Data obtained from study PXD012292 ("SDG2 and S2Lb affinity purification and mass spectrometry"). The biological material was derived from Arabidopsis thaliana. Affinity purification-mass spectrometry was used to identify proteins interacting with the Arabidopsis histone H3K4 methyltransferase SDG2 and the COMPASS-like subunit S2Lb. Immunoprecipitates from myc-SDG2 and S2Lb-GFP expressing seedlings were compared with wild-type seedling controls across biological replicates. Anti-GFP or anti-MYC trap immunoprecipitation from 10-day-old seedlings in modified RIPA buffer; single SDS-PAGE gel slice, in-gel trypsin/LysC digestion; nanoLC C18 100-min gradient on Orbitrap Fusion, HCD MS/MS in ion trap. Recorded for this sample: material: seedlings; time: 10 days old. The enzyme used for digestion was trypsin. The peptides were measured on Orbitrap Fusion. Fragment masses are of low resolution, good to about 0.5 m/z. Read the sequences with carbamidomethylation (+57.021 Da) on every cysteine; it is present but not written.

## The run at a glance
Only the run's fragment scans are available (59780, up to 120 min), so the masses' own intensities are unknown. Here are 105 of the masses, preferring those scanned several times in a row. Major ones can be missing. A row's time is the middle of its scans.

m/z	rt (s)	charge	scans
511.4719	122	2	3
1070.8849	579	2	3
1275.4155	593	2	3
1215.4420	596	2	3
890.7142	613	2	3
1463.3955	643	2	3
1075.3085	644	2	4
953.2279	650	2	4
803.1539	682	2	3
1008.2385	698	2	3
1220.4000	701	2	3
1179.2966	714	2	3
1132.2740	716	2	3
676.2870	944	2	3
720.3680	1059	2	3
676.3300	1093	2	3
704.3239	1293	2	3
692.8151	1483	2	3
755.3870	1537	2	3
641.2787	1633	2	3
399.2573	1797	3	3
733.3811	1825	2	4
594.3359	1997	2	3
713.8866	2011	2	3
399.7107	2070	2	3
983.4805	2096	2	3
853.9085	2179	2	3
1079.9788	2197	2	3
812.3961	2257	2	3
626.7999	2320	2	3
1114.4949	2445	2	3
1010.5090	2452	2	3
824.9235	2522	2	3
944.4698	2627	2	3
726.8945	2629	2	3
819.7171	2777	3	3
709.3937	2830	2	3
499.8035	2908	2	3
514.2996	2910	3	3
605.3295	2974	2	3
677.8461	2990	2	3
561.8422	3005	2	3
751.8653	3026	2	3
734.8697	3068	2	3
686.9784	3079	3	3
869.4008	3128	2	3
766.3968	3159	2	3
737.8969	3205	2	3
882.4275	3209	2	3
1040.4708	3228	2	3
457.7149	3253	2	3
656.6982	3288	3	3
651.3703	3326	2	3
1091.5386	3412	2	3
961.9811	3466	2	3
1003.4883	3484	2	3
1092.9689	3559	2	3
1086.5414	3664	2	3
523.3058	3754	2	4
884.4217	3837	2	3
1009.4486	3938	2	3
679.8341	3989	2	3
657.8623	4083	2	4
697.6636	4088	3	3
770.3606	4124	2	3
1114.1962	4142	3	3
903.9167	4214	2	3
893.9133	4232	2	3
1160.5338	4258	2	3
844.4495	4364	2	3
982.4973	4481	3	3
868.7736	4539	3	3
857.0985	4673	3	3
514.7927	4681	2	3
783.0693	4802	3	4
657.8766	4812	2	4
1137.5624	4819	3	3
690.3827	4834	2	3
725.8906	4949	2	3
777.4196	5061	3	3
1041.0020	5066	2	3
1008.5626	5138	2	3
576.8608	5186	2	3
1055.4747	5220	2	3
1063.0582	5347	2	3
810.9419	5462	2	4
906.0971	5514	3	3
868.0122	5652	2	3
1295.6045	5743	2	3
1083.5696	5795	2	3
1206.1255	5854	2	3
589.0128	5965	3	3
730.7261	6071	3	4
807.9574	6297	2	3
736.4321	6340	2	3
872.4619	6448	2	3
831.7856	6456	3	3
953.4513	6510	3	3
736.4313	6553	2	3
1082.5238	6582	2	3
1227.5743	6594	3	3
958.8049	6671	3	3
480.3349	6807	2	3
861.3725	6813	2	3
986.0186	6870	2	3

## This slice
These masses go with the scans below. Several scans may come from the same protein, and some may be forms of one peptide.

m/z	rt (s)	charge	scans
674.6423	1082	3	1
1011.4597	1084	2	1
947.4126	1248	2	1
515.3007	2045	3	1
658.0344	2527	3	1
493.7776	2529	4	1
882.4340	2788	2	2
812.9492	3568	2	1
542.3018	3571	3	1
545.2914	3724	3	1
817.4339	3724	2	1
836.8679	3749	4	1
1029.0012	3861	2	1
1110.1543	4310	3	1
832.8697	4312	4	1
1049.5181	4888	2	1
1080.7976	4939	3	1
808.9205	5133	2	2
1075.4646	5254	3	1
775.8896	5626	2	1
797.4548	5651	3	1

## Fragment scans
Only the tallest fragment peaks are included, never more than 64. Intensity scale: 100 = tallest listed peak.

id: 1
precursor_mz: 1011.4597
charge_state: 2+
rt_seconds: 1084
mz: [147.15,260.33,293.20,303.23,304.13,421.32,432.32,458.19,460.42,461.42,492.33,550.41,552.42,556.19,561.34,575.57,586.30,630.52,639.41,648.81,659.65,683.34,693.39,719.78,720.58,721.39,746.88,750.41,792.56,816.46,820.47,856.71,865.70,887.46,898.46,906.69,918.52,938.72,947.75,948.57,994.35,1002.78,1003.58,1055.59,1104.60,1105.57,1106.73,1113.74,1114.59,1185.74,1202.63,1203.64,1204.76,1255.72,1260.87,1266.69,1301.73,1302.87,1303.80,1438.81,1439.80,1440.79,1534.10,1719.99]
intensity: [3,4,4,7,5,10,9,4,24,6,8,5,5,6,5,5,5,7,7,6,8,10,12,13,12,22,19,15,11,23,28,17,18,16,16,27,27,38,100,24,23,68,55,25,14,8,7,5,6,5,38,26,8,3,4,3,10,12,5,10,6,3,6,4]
Assignments:
147.15	y1
303.23	y2
432.32	y3
561.34	y4
918.52	y8
1055.59	y9
1202.63	y10
1301.73	y11
1438.81	y12
865.70	y14^2+
293.20	b2
421.32	b3
721.39	b5
820.47	b6
1104.60	b8
938.72	b15^2+
1185.74	y10-NH3
856.71	y14-H2O^2+
556.19	a4
693.39	a5
792.56	y13-H2O^2+ or a6
1002.78	prec-H2O^2+
1105.57	b8 isotope
1203.64	y10 isotope
1439.80	y12 isotope
Assignment: YEQYHVFHGGNEEERK
Confidence: confident, 99%
From: Cycloartenol-C-24-methyltransferase (SMT1, Q9LM02)

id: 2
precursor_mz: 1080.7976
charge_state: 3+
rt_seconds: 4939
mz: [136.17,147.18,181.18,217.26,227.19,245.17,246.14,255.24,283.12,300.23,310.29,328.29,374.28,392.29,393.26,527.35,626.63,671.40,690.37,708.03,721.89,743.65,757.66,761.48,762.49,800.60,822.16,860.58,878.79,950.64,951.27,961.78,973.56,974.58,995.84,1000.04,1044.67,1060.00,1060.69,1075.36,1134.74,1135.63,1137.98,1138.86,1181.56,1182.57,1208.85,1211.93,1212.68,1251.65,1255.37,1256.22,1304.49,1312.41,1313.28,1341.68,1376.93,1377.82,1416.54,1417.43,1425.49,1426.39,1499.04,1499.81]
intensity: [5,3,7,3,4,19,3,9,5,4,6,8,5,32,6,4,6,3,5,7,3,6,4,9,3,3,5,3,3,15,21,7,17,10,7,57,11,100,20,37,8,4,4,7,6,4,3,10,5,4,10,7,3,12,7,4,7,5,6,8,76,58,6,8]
Assignments:
147.18	y1
310.29	y2
527.35	y4
690.37	y5
761.48	y6
973.56	y8
1044.67	y9
1181.56	y10
1341.68	y11
671.40	y11^2+
721.89	y12^2+
822.16	y14^2+
878.79	y15^2+
995.84	y17^2+
1211.93	y21^2+
1255.37	y22^2+
1312.41	y23^2+
1376.93	y24^2+
1425.49	y25^2+
1499.04	y26^2+
245.17	b2
392.29	b3
1251.65	b11
1134.74	b20^2+
227.19	b2-H2O
374.28	b3-H2O
217.26	a2
950.64	b17^2+ or y25^3+
136.17	imm Y
393.26	b3 isotope
762.49	y6 isotope
974.58	y8 isotope
1182.57	y10 isotope
Assignment: M(+15.99)PFPENSFDAVYAIEATCHAPDAYGCYK
Confidence: confident, 99%
From: Cycloartenol-C-24-methyltransferase (SMT1, Q9LM02)

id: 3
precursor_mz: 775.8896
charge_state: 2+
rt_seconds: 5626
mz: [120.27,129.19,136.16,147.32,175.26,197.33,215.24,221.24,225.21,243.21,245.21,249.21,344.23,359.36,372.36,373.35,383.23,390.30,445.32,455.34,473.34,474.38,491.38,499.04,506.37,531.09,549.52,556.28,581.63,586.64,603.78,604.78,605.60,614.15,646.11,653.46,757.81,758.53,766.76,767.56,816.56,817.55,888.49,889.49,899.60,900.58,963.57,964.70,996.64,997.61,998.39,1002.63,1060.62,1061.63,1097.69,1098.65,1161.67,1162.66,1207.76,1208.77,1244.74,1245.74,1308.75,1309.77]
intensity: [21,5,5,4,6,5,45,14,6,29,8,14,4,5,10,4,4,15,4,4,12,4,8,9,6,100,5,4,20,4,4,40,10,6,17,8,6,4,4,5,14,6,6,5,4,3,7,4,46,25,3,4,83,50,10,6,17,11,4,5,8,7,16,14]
Assignments:
175.26	y1
359.36	y3
506.37	y4
653.46	y5
816.56	y6
963.57	y7
1060.62	y8
531.09	y8^2+
1161.67	y9
581.63	y9^2+
1308.75	y10
243.21	b2
390.30	b3
491.38	b4
646.11	y10-H2O^2+
225.21	b2-H2O
372.36	b3-H2O
473.34	b4-H2O
215.24	a2
120.27	imm F
136.16	imm Y
474.38	b4-H2O isotope
817.55	y6 isotope
964.70	y7 isotope
1061.63	y8 isotope
1162.66	y9 isotope
1309.77	y10 isotope
Assignment: EIFTPM(+15.99)YFFLAR
Confidence: confident, 99%
From: Cycloartenol-C-24-methyltransferase (SMT1, Q9LM02)

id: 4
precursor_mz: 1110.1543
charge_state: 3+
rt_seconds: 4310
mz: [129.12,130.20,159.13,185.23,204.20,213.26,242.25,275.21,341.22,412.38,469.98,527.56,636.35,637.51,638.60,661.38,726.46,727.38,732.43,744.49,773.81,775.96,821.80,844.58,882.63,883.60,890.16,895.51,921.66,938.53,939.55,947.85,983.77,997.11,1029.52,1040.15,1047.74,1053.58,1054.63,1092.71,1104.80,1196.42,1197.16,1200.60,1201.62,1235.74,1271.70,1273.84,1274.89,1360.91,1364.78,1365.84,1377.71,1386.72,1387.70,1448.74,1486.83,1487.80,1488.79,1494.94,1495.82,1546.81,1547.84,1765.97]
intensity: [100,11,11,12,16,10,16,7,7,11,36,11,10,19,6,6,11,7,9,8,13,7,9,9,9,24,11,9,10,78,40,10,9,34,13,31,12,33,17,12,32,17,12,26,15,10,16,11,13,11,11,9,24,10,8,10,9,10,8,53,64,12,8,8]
Assignments:
275.21	y2
412.38	y3
726.46	y6
938.53	y8
469.98	y8^2+
1053.58	y9
527.56	y9^2+
1200.60	y10
1271.70	y11
636.35	y11^2+
1386.72	y12
1487.80	y13
744.49	y13^2+
890.16	y15^2+
1047.74	y17^2+
1273.84	y21^2+
1494.94	y25^2+
997.11	y25^3+
213.26	b2
341.22	b3
1235.74	b11
1364.78	b12
775.96	b13^2+
921.66	b15^2+
1029.52	b17^2+
1196.42	b20^2+
129.12	y1-H2O
185.23	a2
159.13	imm W
939.55	y8 isotope
1201.62	y10 isotope
1365.84	b12 isotope
1387.70	y12 isotope
1488.79	y13 isotope
Assignment: VLKPGQCFAAYEWCMTDAFDPDNAEHQK
Confidence: confident, 99%
From: Cycloartenol-C-24-methyltransferase (SMT1, Q9LM02)

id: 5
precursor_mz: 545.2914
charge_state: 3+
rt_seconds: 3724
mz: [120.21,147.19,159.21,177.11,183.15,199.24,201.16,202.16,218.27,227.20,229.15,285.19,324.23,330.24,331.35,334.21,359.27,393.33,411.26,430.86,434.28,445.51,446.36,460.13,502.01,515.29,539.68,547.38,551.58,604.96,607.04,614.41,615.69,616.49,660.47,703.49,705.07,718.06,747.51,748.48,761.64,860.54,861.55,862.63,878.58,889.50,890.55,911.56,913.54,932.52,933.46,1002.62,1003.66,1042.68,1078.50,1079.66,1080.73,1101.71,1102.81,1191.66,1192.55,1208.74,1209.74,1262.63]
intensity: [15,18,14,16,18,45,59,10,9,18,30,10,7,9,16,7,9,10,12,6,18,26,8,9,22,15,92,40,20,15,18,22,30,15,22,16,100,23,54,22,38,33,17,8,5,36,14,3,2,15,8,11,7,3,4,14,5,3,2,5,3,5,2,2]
Assignments:
147.19	y1
218.27	y2
331.35	y3
703.49	y6
889.50	y7
445.51	y7^2+
1002.62	y8
502.01	y8^2+
1101.71	y9
551.58	y9^2+
615.69	y10^2+
411.26	y10^3+
460.13	y11^3+
718.06	y12^2+
201.16	y2-NH3
607.04	y10-H2O^2+
183.15	b2-NH3
515.29	b5-H2O
614.41	b6-H2O
913.54	b8-H2O
229.15	a3
539.68	prec-H2O^3+
120.21	imm F
159.21	imm W
890.55	y7 isotope
1003.66	y8 isotope
1102.81	y9 isotope
Assignment: QAGFEVIWEKDLAK
Confidence: confident, 99%
From: Cycloartenol-C-24-methyltransferase (SMT1, Q9LM02)

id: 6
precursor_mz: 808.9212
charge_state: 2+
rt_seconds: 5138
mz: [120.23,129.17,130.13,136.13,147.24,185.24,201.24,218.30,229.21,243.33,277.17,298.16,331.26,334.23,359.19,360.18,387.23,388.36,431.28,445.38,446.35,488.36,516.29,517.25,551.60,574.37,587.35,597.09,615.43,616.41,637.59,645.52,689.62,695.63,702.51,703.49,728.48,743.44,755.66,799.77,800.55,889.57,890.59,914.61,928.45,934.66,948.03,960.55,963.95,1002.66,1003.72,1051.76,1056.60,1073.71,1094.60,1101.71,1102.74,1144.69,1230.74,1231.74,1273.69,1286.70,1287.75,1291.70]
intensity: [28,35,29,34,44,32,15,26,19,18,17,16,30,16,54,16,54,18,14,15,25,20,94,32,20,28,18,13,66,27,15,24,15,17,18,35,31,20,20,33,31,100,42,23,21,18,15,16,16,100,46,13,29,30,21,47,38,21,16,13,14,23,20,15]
Relative to scan 5, this peptide measures about 17.02 Da lighter. Recurring here: scan 5's y2, y3, y6, y7, y7^2+, y8, y9 and y9^2+.
Assignments:
147.24	y1
218.30	y2
331.26	y3
446.35	y4
574.37	y5
703.49	y6
889.57	y7
445.38	y7^2+
1002.66	y8
1101.71	y9
551.60	y9^2+
1230.74	y10
689.62	y11^2+
387.23	b4
516.29	b5
615.43	b6
728.48	b7
914.61	b8
1286.70	b11
129.17	y1-H2O
201.24	y2-NH3
488.36	a5
587.35	a6
799.77	prec-H2O^2+
120.23	imm F
388.36	b4 isotope
517.25	b5 isotope
616.41	b6 isotope
890.59	y7 isotope
1003.72	y8 isotope
1102.74	y9 isotope
1231.74	y10 isotope
1287.75	b11 isotope
Assignment: (-17.03)-QAGFEVIWEKDLAK
Confidence: confident, 99%
From: Cycloartenol-C-24-methyltransferase (SMT1, Q9LM02)

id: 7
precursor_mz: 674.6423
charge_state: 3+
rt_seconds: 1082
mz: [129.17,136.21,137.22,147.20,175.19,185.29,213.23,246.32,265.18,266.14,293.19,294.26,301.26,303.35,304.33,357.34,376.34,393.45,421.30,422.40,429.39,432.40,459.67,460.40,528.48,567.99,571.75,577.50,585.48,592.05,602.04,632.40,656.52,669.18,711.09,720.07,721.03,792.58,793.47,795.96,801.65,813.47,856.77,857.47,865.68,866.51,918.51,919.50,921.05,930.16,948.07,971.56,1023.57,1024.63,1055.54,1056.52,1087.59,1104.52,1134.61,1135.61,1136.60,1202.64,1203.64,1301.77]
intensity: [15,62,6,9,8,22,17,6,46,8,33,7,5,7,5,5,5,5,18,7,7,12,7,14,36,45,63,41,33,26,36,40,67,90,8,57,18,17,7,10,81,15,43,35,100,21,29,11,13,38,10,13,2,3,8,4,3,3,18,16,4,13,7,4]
Same neutral mass as scan 1, at another charge and at about the same time. Recurring here: scan 1's y1, y2, y3, y8, y9, y10, y11 and y14^2+.
Assignments:
147.20	y1
303.35	y2
432.40	y3
918.51	y8
459.67	y8^2+
1055.54	y9
528.48	y9^2+
1202.64	y10
602.04	y10^2+
1301.77	y11
720.07	y12^2+
801.65	y13^2+
865.68	y14^2+
577.50	y14^3+
930.16	y15^2+
293.19	b2
421.30	b3
1104.52	b8
795.96	b13^2+
129.17	y1-H2O
711.09	y12-H2O^2+
921.05	y15-H2O^2+
1087.59	b8-NH3
265.18	a2
792.58	y13-H2O^2+ or a6
136.21	imm Y
422.40	b3 isotope
919.50	y8 isotope
1056.52	y9 isotope
1203.64	y10 isotope
Assignment: YEQYHVFHGGNEEERK
Confidence: confident, 99%
From: Cycloartenol-C-24-methyltransferase (SMT1, Q9LM02)

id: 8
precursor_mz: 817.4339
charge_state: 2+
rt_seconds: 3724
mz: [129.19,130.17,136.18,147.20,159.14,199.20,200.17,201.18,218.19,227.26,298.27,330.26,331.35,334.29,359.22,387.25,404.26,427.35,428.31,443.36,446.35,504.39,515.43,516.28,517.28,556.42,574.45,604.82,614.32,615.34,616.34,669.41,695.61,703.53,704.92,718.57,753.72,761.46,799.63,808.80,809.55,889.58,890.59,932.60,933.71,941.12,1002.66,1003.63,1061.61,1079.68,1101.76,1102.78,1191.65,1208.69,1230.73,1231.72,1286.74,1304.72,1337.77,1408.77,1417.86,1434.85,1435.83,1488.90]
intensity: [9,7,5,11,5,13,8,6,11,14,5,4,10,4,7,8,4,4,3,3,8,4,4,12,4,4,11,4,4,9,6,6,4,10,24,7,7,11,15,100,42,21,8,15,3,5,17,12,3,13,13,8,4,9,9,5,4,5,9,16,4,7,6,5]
The same neutral mass as scan 5, in a different charge state and at about the same time. Shared peaks include that scan's y1, y2, y3, y6, y7, y8 and y9.
Assignments:
147.20	y1
218.19	y2
331.35	y3
446.35	y4
574.45	y5
703.53	y6
889.58	y7
1002.66	y8
1101.76	y9
1230.73	y10
1434.85	y12
753.72	y13^2+
200.17	b2
404.26	b4
129.19	y1-H2O
556.42	y5-H2O
1417.86	y12-NH3
1488.90	y13-NH3
387.25	b4-NH3
515.43	b5-H2O
516.28	b5-NH3
614.32	b6-H2O
615.34	b6-NH3
1286.74	b11-NH3
808.80	prec-H2O^2+
159.14	imm W
517.28	b5-NH3 isotope
890.59	y7 isotope
1003.63	y8 isotope
1102.78	y9 isotope
1231.72	y10 isotope
1435.83	y12 isotope
Assignment: QAGFEVIWEKDLAK
Confidence: confident, 99%
From: Cycloartenol-C-24-methyltransferase (SMT1, Q9LM02)

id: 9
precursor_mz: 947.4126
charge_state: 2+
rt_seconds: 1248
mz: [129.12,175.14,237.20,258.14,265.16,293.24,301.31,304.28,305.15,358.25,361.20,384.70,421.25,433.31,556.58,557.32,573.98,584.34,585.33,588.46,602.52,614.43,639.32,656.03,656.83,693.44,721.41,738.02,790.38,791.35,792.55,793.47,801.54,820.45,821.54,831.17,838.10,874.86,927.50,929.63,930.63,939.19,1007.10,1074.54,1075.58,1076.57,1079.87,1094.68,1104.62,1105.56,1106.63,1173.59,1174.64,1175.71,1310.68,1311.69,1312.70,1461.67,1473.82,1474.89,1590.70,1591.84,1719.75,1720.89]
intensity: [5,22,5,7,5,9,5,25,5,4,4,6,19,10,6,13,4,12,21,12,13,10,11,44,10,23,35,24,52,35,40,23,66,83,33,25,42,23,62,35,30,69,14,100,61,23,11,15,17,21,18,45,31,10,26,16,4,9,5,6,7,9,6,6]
Against scan 1, this peptide measures about 128.09 Da lighter. Shared peaks include that scan's b2, b3, b5, b6 and b8. Moved by the same mass: that scan's y2 to 175.14 (y1 here), y3 to 304.28 (y2 here), y4 to 433.31 (y3 here), y8 to 790.38 (y7 here), y9 to 927.50 (y8 here).
Assignments:
175.14	y1
304.28	y2
433.31	y3
790.38	y7
927.50	y8
1074.54	y9
1173.59	y10
1310.68	y11
656.03	y11^2+
1473.82	y12
801.54	y13^2+
293.24	b2
421.25	b3
584.34	b4
721.41	b5
820.45	b6
1104.62	b8
1461.67	b12
1590.70	b13
1719.75	b14
265.16	a2
693.44	a5
792.55	y13-H2O^2+ or a6
821.54	b6 isotope
1075.58	y9 isotope
1174.64	y10 isotope
1311.69	y11 isotope
1720.89	b14 isotope
Assignment: YEQYHVFHGGNEEER
Confidence: confident, 99%
From: Cycloartenol-C-24-methyltransferase (SMT1, Q9LM02)

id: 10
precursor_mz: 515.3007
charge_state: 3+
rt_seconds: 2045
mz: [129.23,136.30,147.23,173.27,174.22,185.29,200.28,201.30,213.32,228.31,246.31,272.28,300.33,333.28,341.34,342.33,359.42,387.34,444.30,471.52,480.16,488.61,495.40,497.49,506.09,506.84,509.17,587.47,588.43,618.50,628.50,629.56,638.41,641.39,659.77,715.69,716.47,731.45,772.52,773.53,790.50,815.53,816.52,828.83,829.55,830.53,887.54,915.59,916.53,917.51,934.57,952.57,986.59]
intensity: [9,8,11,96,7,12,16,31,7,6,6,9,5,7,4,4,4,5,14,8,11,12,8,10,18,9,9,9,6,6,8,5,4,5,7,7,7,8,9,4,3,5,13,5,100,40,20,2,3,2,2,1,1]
Assignments: -
Assignment: unidentified

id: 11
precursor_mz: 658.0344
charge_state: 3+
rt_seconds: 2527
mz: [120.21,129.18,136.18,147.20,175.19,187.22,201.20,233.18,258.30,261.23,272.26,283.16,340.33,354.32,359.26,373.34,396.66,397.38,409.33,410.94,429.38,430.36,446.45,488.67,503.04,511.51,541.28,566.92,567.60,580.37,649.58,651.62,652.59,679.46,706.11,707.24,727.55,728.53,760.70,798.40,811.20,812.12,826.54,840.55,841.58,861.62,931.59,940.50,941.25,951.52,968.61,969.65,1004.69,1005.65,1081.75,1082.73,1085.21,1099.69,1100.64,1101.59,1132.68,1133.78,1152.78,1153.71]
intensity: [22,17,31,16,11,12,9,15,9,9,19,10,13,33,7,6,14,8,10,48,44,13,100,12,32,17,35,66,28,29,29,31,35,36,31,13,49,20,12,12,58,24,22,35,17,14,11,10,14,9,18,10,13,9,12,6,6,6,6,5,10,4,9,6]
Assignments:
147.20	y1
429.38	y4
727.55	y7
840.55	y8
968.61	y9
1081.75	y10
541.28	y10^2+
1152.78	y11
354.32	b5^2+
410.94	b6^2+
446.45	b7^2+
1004.69	b8
503.04	b8^2+
1132.68	b9
258.30	y2-NH3
129.18	a1 or y1-H2O
566.92	b9^2+ or b15^3+
120.21	imm F
430.36	y4 isotope
728.53	y7 isotope
841.58	y8 isotope
969.65	y9 isotope
1005.65	b8 isotope
1082.73	y10 isotope
1133.78	b9 isotope
1153.71	y11 isotope
Assignment: RHEHFLALQLGIQPGQK
Confidence: confident, 99%
From: Cycloartenol-C-24-methyltransferase (SMT1, Q9LM02)

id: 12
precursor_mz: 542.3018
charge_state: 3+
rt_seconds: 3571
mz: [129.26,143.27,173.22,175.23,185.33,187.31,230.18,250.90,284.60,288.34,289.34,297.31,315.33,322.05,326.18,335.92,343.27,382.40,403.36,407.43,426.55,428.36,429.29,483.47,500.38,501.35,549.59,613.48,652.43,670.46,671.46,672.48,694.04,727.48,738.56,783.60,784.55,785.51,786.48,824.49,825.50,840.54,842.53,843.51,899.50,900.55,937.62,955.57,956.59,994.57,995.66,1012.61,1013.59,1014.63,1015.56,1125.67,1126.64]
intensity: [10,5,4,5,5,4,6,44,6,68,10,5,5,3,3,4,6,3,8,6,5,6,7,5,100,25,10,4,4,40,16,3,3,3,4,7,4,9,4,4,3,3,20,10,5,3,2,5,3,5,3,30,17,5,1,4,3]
Assignments:
175.23	y1
288.34	y2
403.36	y3
500.38	y4
250.90	y4^2+
613.48	y5
785.51	y7
842.53	y8
428.36	b4
783.60	b7
840.54	b8
1012.61	b10
1125.67	b11
824.49	y8-H2O
994.57	b10-H2O
670.46	y6 or b6
501.35	y4 isotope
784.55	b7 isotope
786.48	y7 isotope
843.51	y8 isotope
995.66	b10-H2O isotope
1013.59	b10 isotope
1126.64	b11 isotope
Assignment: IKGEIEIGDGLPDIR
Confidence: confident, 99%
From: Cycloartenol-C-24-methyltransferase (SMT1, Q9LM02)

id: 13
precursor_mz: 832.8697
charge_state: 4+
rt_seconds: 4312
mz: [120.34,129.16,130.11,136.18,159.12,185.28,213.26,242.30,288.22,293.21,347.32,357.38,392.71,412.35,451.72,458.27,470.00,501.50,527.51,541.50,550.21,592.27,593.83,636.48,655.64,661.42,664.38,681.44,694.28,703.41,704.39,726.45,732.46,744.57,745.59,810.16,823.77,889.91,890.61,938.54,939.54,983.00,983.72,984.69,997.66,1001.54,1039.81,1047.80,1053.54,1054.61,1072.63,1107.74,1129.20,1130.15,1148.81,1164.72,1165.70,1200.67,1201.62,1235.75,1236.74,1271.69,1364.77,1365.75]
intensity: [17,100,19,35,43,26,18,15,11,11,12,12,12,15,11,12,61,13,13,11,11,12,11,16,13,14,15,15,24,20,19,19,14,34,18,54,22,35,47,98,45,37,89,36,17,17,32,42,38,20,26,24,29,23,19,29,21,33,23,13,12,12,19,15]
The same neutral mass as scan 4, in a different charge state and at about the same time. Shared peaks include that scan's y9, y9^2+, y10, y11, y11^2+, y13^2+, y15^2+ and y17^2+.
Assignments:
412.35	y3
541.50	y4
726.45	y6
938.54	y8
470.00	y8^2+
1053.54	y9
527.51	y9^2+
1200.67	y10
1271.69	y11
636.48	y11^2+
744.57	y13^2+
810.16	y14^2+
889.91	y15^2+
593.83	y15^3+
983.00	y16^2+
1047.80	y17^2+
1129.20	y18^2+
1164.72	y19^2+
1039.81	y26^3+
213.26	b2
1001.54	b9
501.50	b9^2+
1072.63	b10
1235.75	b11
1364.77	b12
129.16	y1-H2O
185.28	a2
120.34	imm F
136.18	imm Y
159.12	imm W
939.54	y8 isotope
1201.62	y10 isotope
1236.74	b11 isotope
1365.75	b12 isotope
Assignment: VLKPGQCFAAYEWCMTDAFDPDNAEHQK
Confidence: confident, 99%
From: Cycloartenol-C-24-methyltransferase (SMT1, Q9LM02)

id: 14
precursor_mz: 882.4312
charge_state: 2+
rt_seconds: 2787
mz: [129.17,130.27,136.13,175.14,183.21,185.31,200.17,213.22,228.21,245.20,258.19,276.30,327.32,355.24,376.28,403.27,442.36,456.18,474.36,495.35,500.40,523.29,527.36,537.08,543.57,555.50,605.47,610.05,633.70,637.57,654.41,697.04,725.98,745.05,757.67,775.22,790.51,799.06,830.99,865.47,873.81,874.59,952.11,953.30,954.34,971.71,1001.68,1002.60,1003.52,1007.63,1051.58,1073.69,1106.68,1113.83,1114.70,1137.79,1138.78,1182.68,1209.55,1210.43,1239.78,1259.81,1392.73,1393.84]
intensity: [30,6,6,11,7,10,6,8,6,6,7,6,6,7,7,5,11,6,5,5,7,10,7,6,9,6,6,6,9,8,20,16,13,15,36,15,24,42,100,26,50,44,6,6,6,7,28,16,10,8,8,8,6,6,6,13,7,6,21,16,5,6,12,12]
Assignments:
175.14	y1
403.27	y3
474.36	y4
1007.63	y8
1209.55	y10
605.47	y10^2+
725.98	y12^2+
790.51	y13^2+
185.31	b2
442.36	b4
555.50	b5
757.67	b7
527.36	a5
873.81	prec-H2O^2+
1210.43	y10 isotope
Assignment: ALEQLSDFEKEANNR
Confidence: confident, 99%
From: Bifunctional TH2 protein, mitochondrial (TH2, F4KFT7)

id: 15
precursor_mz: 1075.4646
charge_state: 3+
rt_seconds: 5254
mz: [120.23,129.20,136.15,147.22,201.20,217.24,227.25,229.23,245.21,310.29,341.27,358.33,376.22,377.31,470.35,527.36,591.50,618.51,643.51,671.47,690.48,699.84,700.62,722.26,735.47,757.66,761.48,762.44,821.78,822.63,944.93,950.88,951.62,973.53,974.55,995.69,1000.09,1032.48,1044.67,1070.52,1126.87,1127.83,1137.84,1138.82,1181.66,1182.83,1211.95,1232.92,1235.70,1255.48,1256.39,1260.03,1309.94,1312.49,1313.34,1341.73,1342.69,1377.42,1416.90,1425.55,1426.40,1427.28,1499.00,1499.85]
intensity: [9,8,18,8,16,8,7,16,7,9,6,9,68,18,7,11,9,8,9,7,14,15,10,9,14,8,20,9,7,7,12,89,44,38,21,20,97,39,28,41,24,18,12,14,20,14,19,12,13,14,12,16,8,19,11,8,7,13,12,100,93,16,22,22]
Compared with scan 2, the neutral mass is about 16.00 Da lighter. Recurring here: that scan's y11^2+, y14^2+, y17^2+, y21^2+, y22^2+, y23^2+, y25^2+ and y26^2+. Moved by the same mass, divided by the ion's charge: scan 2's b2 to 229.23, b3 to 376.22, b11 to 1235.70, b20^2+ to 1126.87.
Assignments:
147.22	y1
310.29	y2
470.35	y3
527.36	y4
690.48	y5
761.48	y6
973.53	y8
1044.67	y9
1181.66	y10
591.50	y10^2+
1341.73	y11
671.47	y11^2+
757.66	y13^2+
821.78	y14^2+
995.69	y17^2+
1211.95	y21^2+
1255.48	y22^2+
1312.49	y23^2+
1425.55	y25^2+
950.88	y25^3+
1499.00	y26^2+
229.23	b2
376.22	b3
1235.70	b11
618.51	b11^2+
735.47	b13^2+
1126.87	b20^2+
1232.92	b22^2+
129.20	y1-H2O
358.33	b3-H2O
201.20	a2
120.23	imm F
136.15	imm Y
377.31	b3 isotope
762.44	y6 isotope
974.55	y8 isotope
1182.83	y10 isotope
1342.69	y11 isotope
Assignment: MPFPENSFDAVYAIEATCHAPDAYGCYK
Confidence: confident, 99%
From: Cycloartenol-C-24-methyltransferase (SMT1, Q9LM02)

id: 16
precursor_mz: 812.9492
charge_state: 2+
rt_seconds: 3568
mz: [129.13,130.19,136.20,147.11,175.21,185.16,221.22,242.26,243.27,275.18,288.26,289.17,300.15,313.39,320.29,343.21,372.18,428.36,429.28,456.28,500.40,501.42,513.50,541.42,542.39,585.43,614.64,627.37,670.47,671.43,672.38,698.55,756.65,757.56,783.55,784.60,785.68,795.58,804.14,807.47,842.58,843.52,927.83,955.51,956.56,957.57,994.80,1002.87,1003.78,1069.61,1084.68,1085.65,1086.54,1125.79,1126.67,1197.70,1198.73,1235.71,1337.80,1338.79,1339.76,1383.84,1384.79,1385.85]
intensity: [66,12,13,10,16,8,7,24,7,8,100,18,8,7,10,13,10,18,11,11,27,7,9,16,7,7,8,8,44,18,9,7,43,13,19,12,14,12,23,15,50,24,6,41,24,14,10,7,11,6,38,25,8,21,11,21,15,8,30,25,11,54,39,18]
The same neutral mass as scan 12, at another charge and at about the same time. Shared peaks include that scan's b4, b7, b11, y1, y2, y4 and y8.
Assignments:
175.21	y1
288.26	y2
500.40	y4
842.58	y8
955.51	y9
1084.68	y10
1197.70	y11
1383.84	y13
756.65	y14^2+
242.26	b2
428.36	b4
541.42	b5
783.55	b7
1125.79	b11
1337.80	b13
513.50	a5
670.47	y6 or b6
804.14	prec-H2O^2+
501.42	y4 isotope
542.39	b5 isotope
843.52	y8 isotope
956.56	y9 isotope
1085.65	y10 isotope
1126.67	b11 isotope
1198.73	y11 isotope
1338.79	b13 isotope
1384.79	y13 isotope
Assignment: IKGEIEIGDGLPDIR
Confidence: confident, 99%
From: Cycloartenol-C-24-methyltransferase (SMT1, Q9LM02)

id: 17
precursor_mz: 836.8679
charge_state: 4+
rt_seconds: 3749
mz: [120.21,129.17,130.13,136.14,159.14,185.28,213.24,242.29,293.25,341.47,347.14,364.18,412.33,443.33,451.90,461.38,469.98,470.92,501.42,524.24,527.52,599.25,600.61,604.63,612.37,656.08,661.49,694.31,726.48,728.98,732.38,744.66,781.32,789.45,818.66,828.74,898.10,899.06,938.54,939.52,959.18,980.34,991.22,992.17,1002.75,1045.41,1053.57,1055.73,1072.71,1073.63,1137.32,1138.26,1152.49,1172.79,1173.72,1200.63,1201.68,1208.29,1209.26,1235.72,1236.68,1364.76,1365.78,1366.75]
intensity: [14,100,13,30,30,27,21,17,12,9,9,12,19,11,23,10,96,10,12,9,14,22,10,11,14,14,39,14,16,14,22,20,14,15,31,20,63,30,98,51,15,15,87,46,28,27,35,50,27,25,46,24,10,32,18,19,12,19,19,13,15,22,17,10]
Against scan 13, this peptide measures about 15.99 Da heavier. Recurring here: that scan's y3, y6, y8, y8^2+, y9, y9^2+, y10 and y13^2+. Shifted by that mass, divided by the ion's charge: scan 13's y15^2+ to 898.10, y15^3+ to 599.25, y16^2+ to 991.22, y17^2+ to 1055.73, y18^2+ to 1137.32.
Assignments:
412.33	y3
612.37	y5
726.48	y6
938.54	y8
469.98	y8^2+
1053.57	y9
527.52	y9^2+
1200.63	y10
744.66	y13^2+
898.10	y15^2+
599.25	y15^3+
991.22	y16^2+
1055.73	y17^2+
1137.32	y18^2+
1172.79	y19^2+
1208.29	y20^2+
213.24	b2
341.47	b3
501.42	b9^2+
1072.71	b10
1235.72	b11
1364.76	b12
980.34	b16^2+
129.17	y1-H2O
524.24	y4-NH3
185.28	a2
120.21	imm F
136.14	imm Y
159.14	imm W
939.52	y8 isotope
1201.68	y10 isotope
1365.78	b12 isotope
Assignment: VLKPGQCFAAYEWCM(+15.99)TDAFDPDNAEHQK
Confidence: confident, 99%
From: Cycloartenol-C-24-methyltransferase (SMT1, Q9LM02)

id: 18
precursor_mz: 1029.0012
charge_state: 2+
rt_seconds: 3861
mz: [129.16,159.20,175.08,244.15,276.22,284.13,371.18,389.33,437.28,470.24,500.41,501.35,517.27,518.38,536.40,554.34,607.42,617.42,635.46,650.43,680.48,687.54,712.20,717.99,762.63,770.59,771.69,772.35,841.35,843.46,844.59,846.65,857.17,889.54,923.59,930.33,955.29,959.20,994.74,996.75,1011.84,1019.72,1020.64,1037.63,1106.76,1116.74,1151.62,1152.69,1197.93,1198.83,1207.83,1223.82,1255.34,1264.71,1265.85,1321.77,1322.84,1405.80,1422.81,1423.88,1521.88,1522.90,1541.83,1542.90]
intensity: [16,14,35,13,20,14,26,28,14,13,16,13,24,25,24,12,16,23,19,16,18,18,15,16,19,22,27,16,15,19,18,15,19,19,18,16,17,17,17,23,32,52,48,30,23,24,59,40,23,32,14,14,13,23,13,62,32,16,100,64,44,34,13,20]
Assignments:
175.08	y1
276.22	y2
389.33	y3
517.27	y4
680.48	y5
923.59	y7
1037.63	y8
1151.62	y9
1264.71	y10
1321.77	y11
1422.81	y12
712.20	y12^2+
1521.88	y13
437.28	b4
536.40	b5
635.46	b6
500.41	y4-NH3
1405.80	y12-NH3
518.38	b5-H2O
617.42	b6-H2O
889.54	b9-NH3
607.42	a6
1152.69	y9 isotope
1265.85	y10 isotope
1322.84	y11 isotope
1423.88	y12 isotope
1522.90	y13 isotope
Assignment: FSN(+0.98)SVVTGLNNNEYQITR
Confidence: probable, 95%
From: Cycloartenol-C-24-methyltransferase (SMT1, Q9LM02)

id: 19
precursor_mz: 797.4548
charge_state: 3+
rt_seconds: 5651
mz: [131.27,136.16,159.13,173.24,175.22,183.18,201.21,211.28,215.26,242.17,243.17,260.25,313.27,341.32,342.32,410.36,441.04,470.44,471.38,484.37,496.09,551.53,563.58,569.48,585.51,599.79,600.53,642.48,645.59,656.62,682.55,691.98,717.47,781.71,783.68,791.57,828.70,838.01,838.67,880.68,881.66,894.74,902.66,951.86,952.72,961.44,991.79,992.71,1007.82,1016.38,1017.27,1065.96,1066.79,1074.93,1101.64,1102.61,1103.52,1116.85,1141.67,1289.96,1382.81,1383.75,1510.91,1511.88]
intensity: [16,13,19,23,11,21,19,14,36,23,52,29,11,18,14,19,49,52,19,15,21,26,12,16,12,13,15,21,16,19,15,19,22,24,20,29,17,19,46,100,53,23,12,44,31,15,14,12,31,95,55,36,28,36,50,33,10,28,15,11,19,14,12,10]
Assignments:
260.25	y2
470.44	y4
569.48	y5
682.55	y6
783.68	y7
880.68	y8
441.04	y8^2+
1289.96	y12
645.59	y12^2+
1074.93	y19^2+
243.17	b2
1101.64	b9
599.79	b10^2+
656.62	b11^2+
1382.81	b12
691.98	b12^2+
1510.91	b13
961.44	b17^2+
242.17	y2-H2O
991.79	y9-NH3
215.26	a2
551.53	b9^2+ or y5-H2O
902.66	b16-H2O^2+ or b7
1065.96	b19^2+ or y19-H2O^2+
791.57	prec-H2O^3+
881.66	y8 isotope
1102.61	b9 isotope
1383.75	b12 isotope
1511.88	b13 isotope
Assignment: LEVEFFHAQPLAQPTIVPLLK
Confidence: confident, 99%
From: Bifunctional TH2 protein, mitochondrial (TH2, F4KFT7)

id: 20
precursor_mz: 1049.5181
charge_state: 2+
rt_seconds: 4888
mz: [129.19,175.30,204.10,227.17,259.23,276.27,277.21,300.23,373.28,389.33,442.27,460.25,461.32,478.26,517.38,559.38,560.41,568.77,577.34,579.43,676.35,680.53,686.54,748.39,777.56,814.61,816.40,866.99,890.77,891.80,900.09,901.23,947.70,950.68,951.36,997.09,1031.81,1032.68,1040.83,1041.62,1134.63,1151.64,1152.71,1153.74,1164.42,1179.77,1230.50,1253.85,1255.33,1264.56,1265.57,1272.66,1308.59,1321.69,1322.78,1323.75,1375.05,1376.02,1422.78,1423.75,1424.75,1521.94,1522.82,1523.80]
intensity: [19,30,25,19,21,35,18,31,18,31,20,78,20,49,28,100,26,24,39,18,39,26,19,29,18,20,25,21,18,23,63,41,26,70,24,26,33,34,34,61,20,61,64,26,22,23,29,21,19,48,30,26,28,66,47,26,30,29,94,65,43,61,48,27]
Compared with scan 18, this peptide measures about 41.03 Da heavier. The peaks in common include that scan's y3, y4, y5, y9, y10, y11, y12 and y13. Shifted by that mass: scan 18's b4 to 478.26, b5 to 577.34, b6 to 676.35.
Assignments:
175.30	y1
276.27	y2
389.33	y3
517.38	y4
680.53	y5
1151.64	y9
1264.56	y10
1321.69	y11
1422.78	y12
1521.94	y13
277.21	b2
478.26	b4
577.34	b5
676.35	b6
777.56	b7
947.70	b9
1134.63	y9-NH3
373.28	b3-H2O
460.25	b4-H2O
559.38	b5-H2O
816.40	b8-H2O
1272.66	b12-NH3
259.23	y2-NH3 or b2-H2O
1040.83	prec-H2O^2+
560.41	b5-H2O isotope
1265.57	y10 isotope
1322.78	y11 isotope
1423.75	y12 isotope
1522.82	y13 isotope
Assignment: (+42.01)-FSNSVVTGLNNNEYQITR
Confidence: probable, 85%
From: Cycloartenol-C-24-methyltransferase (SMT1, Q9LM02)

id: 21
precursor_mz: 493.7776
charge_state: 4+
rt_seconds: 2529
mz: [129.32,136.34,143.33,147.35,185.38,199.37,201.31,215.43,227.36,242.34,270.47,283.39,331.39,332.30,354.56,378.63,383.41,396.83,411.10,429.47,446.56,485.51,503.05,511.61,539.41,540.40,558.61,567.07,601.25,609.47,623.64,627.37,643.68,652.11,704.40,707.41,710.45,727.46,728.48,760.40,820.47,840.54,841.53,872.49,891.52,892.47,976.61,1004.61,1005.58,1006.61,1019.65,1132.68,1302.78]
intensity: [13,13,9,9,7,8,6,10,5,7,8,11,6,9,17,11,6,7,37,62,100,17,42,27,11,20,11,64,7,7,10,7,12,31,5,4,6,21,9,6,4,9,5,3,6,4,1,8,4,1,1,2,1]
Same neutral mass as scan 11, in a different charge state and at about the same time. The peaks in common include scan 11's b7^2+, b8, b8^2+, b9, y1, y4, y7 and y8.
Assignments:
147.35	y1
332.30	y3
429.47	y4
215.43	y4^2+
727.46	y7
840.54	y8
707.41	b5
354.56	b5^2+
820.47	b6
411.10	b6^2+
891.52	b7
446.56	b7^2+
1004.61	b8
503.05	b8^2+
1132.68	b9
567.07	b9^2+
378.63	b9^3+
623.64	b10^2+
1302.78	b11
652.11	b11^2+
609.47	b16^3+
539.41	y5-H2O
540.40	y5-NH3
710.45	y7-NH3
728.48	y7 isotope
841.53	y8 isotope
892.47	b7 isotope
1005.58	b8 isotope
Assignment: RHEHFLALQLGIQPGQK
Confidence: confident, 99%
From: Cycloartenol-C-24-methyltransferase (SMT1, Q9LM02)

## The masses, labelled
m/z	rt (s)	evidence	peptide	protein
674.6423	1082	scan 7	YEQYHVFHGGNEEERK	SMT1
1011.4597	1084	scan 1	YEQYHVFHGGNEEERK	SMT1
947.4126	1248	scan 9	YEQYHVFHGGNEEER	SMT1
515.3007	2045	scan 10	unknown	-
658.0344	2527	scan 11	RHEHFLALQLGIQPGQK	SMT1
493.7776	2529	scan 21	RHEHFLALQLGIQPGQK	SMT1
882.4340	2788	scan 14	ALEQLSDFEKEANNR	TH2
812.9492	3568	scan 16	IKGEIEIGDGLPDIR	SMT1
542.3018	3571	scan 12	IKGEIEIGDGLPDIR	SMT1
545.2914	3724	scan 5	QAGFEVIWEKDLAK	SMT1
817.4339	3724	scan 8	QAGFEVIWEKDLAK	SMT1
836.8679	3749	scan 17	VLKPGQCFAAYEWCM(+15.99)TDAFDPDNAEHQK	SMT1
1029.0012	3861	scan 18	FSN(+0.98)SVVTGLNNNEYQITR	SMT1
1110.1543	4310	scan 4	VLKPGQCFAAYEWCMTDAFDPDNAEHQK	SMT1
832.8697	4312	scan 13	VLKPGQCFAAYEWCMTDAFDPDNAEHQK	SMT1
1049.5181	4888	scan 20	(+42.01)-FSNSVVTGLNNNEYQITR	SMT1
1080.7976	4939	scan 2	M(+15.99)PFPENSFDAVYAIEATCHAPDAYGCYK	SMT1
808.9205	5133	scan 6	(-17.03)-QAGFEVIWEKDLAK	SMT1
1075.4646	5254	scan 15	MPFPENSFDAVYAIEATCHAPDAYGCYK	SMT1
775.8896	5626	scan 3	EIFTPM(+15.99)YFFLAR	SMT1
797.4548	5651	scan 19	LEVEFFHAQPLAQPTIVPLLK	TH2

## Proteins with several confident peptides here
- Scans 1, 2, 3, 4, 5, 6, 7, 8, 9, 11, 12, 13, 15, 16, 17, 18, 20 and 21: 9 peptides of Cycloartenol-C-24-methyltransferase (SMT1, Q9LM02). These scans cover residues 23-38, 81-97, 115-132, 156-183, 188-230, 241-254 and 322-333 of its 336 residues.
- Scans 14 and 19: 2 peptides of Bifunctional TH2 protein, mitochondrial (TH2, F4KFT7). These scans cover residues 285-305 and 398-412 of its 617 residues.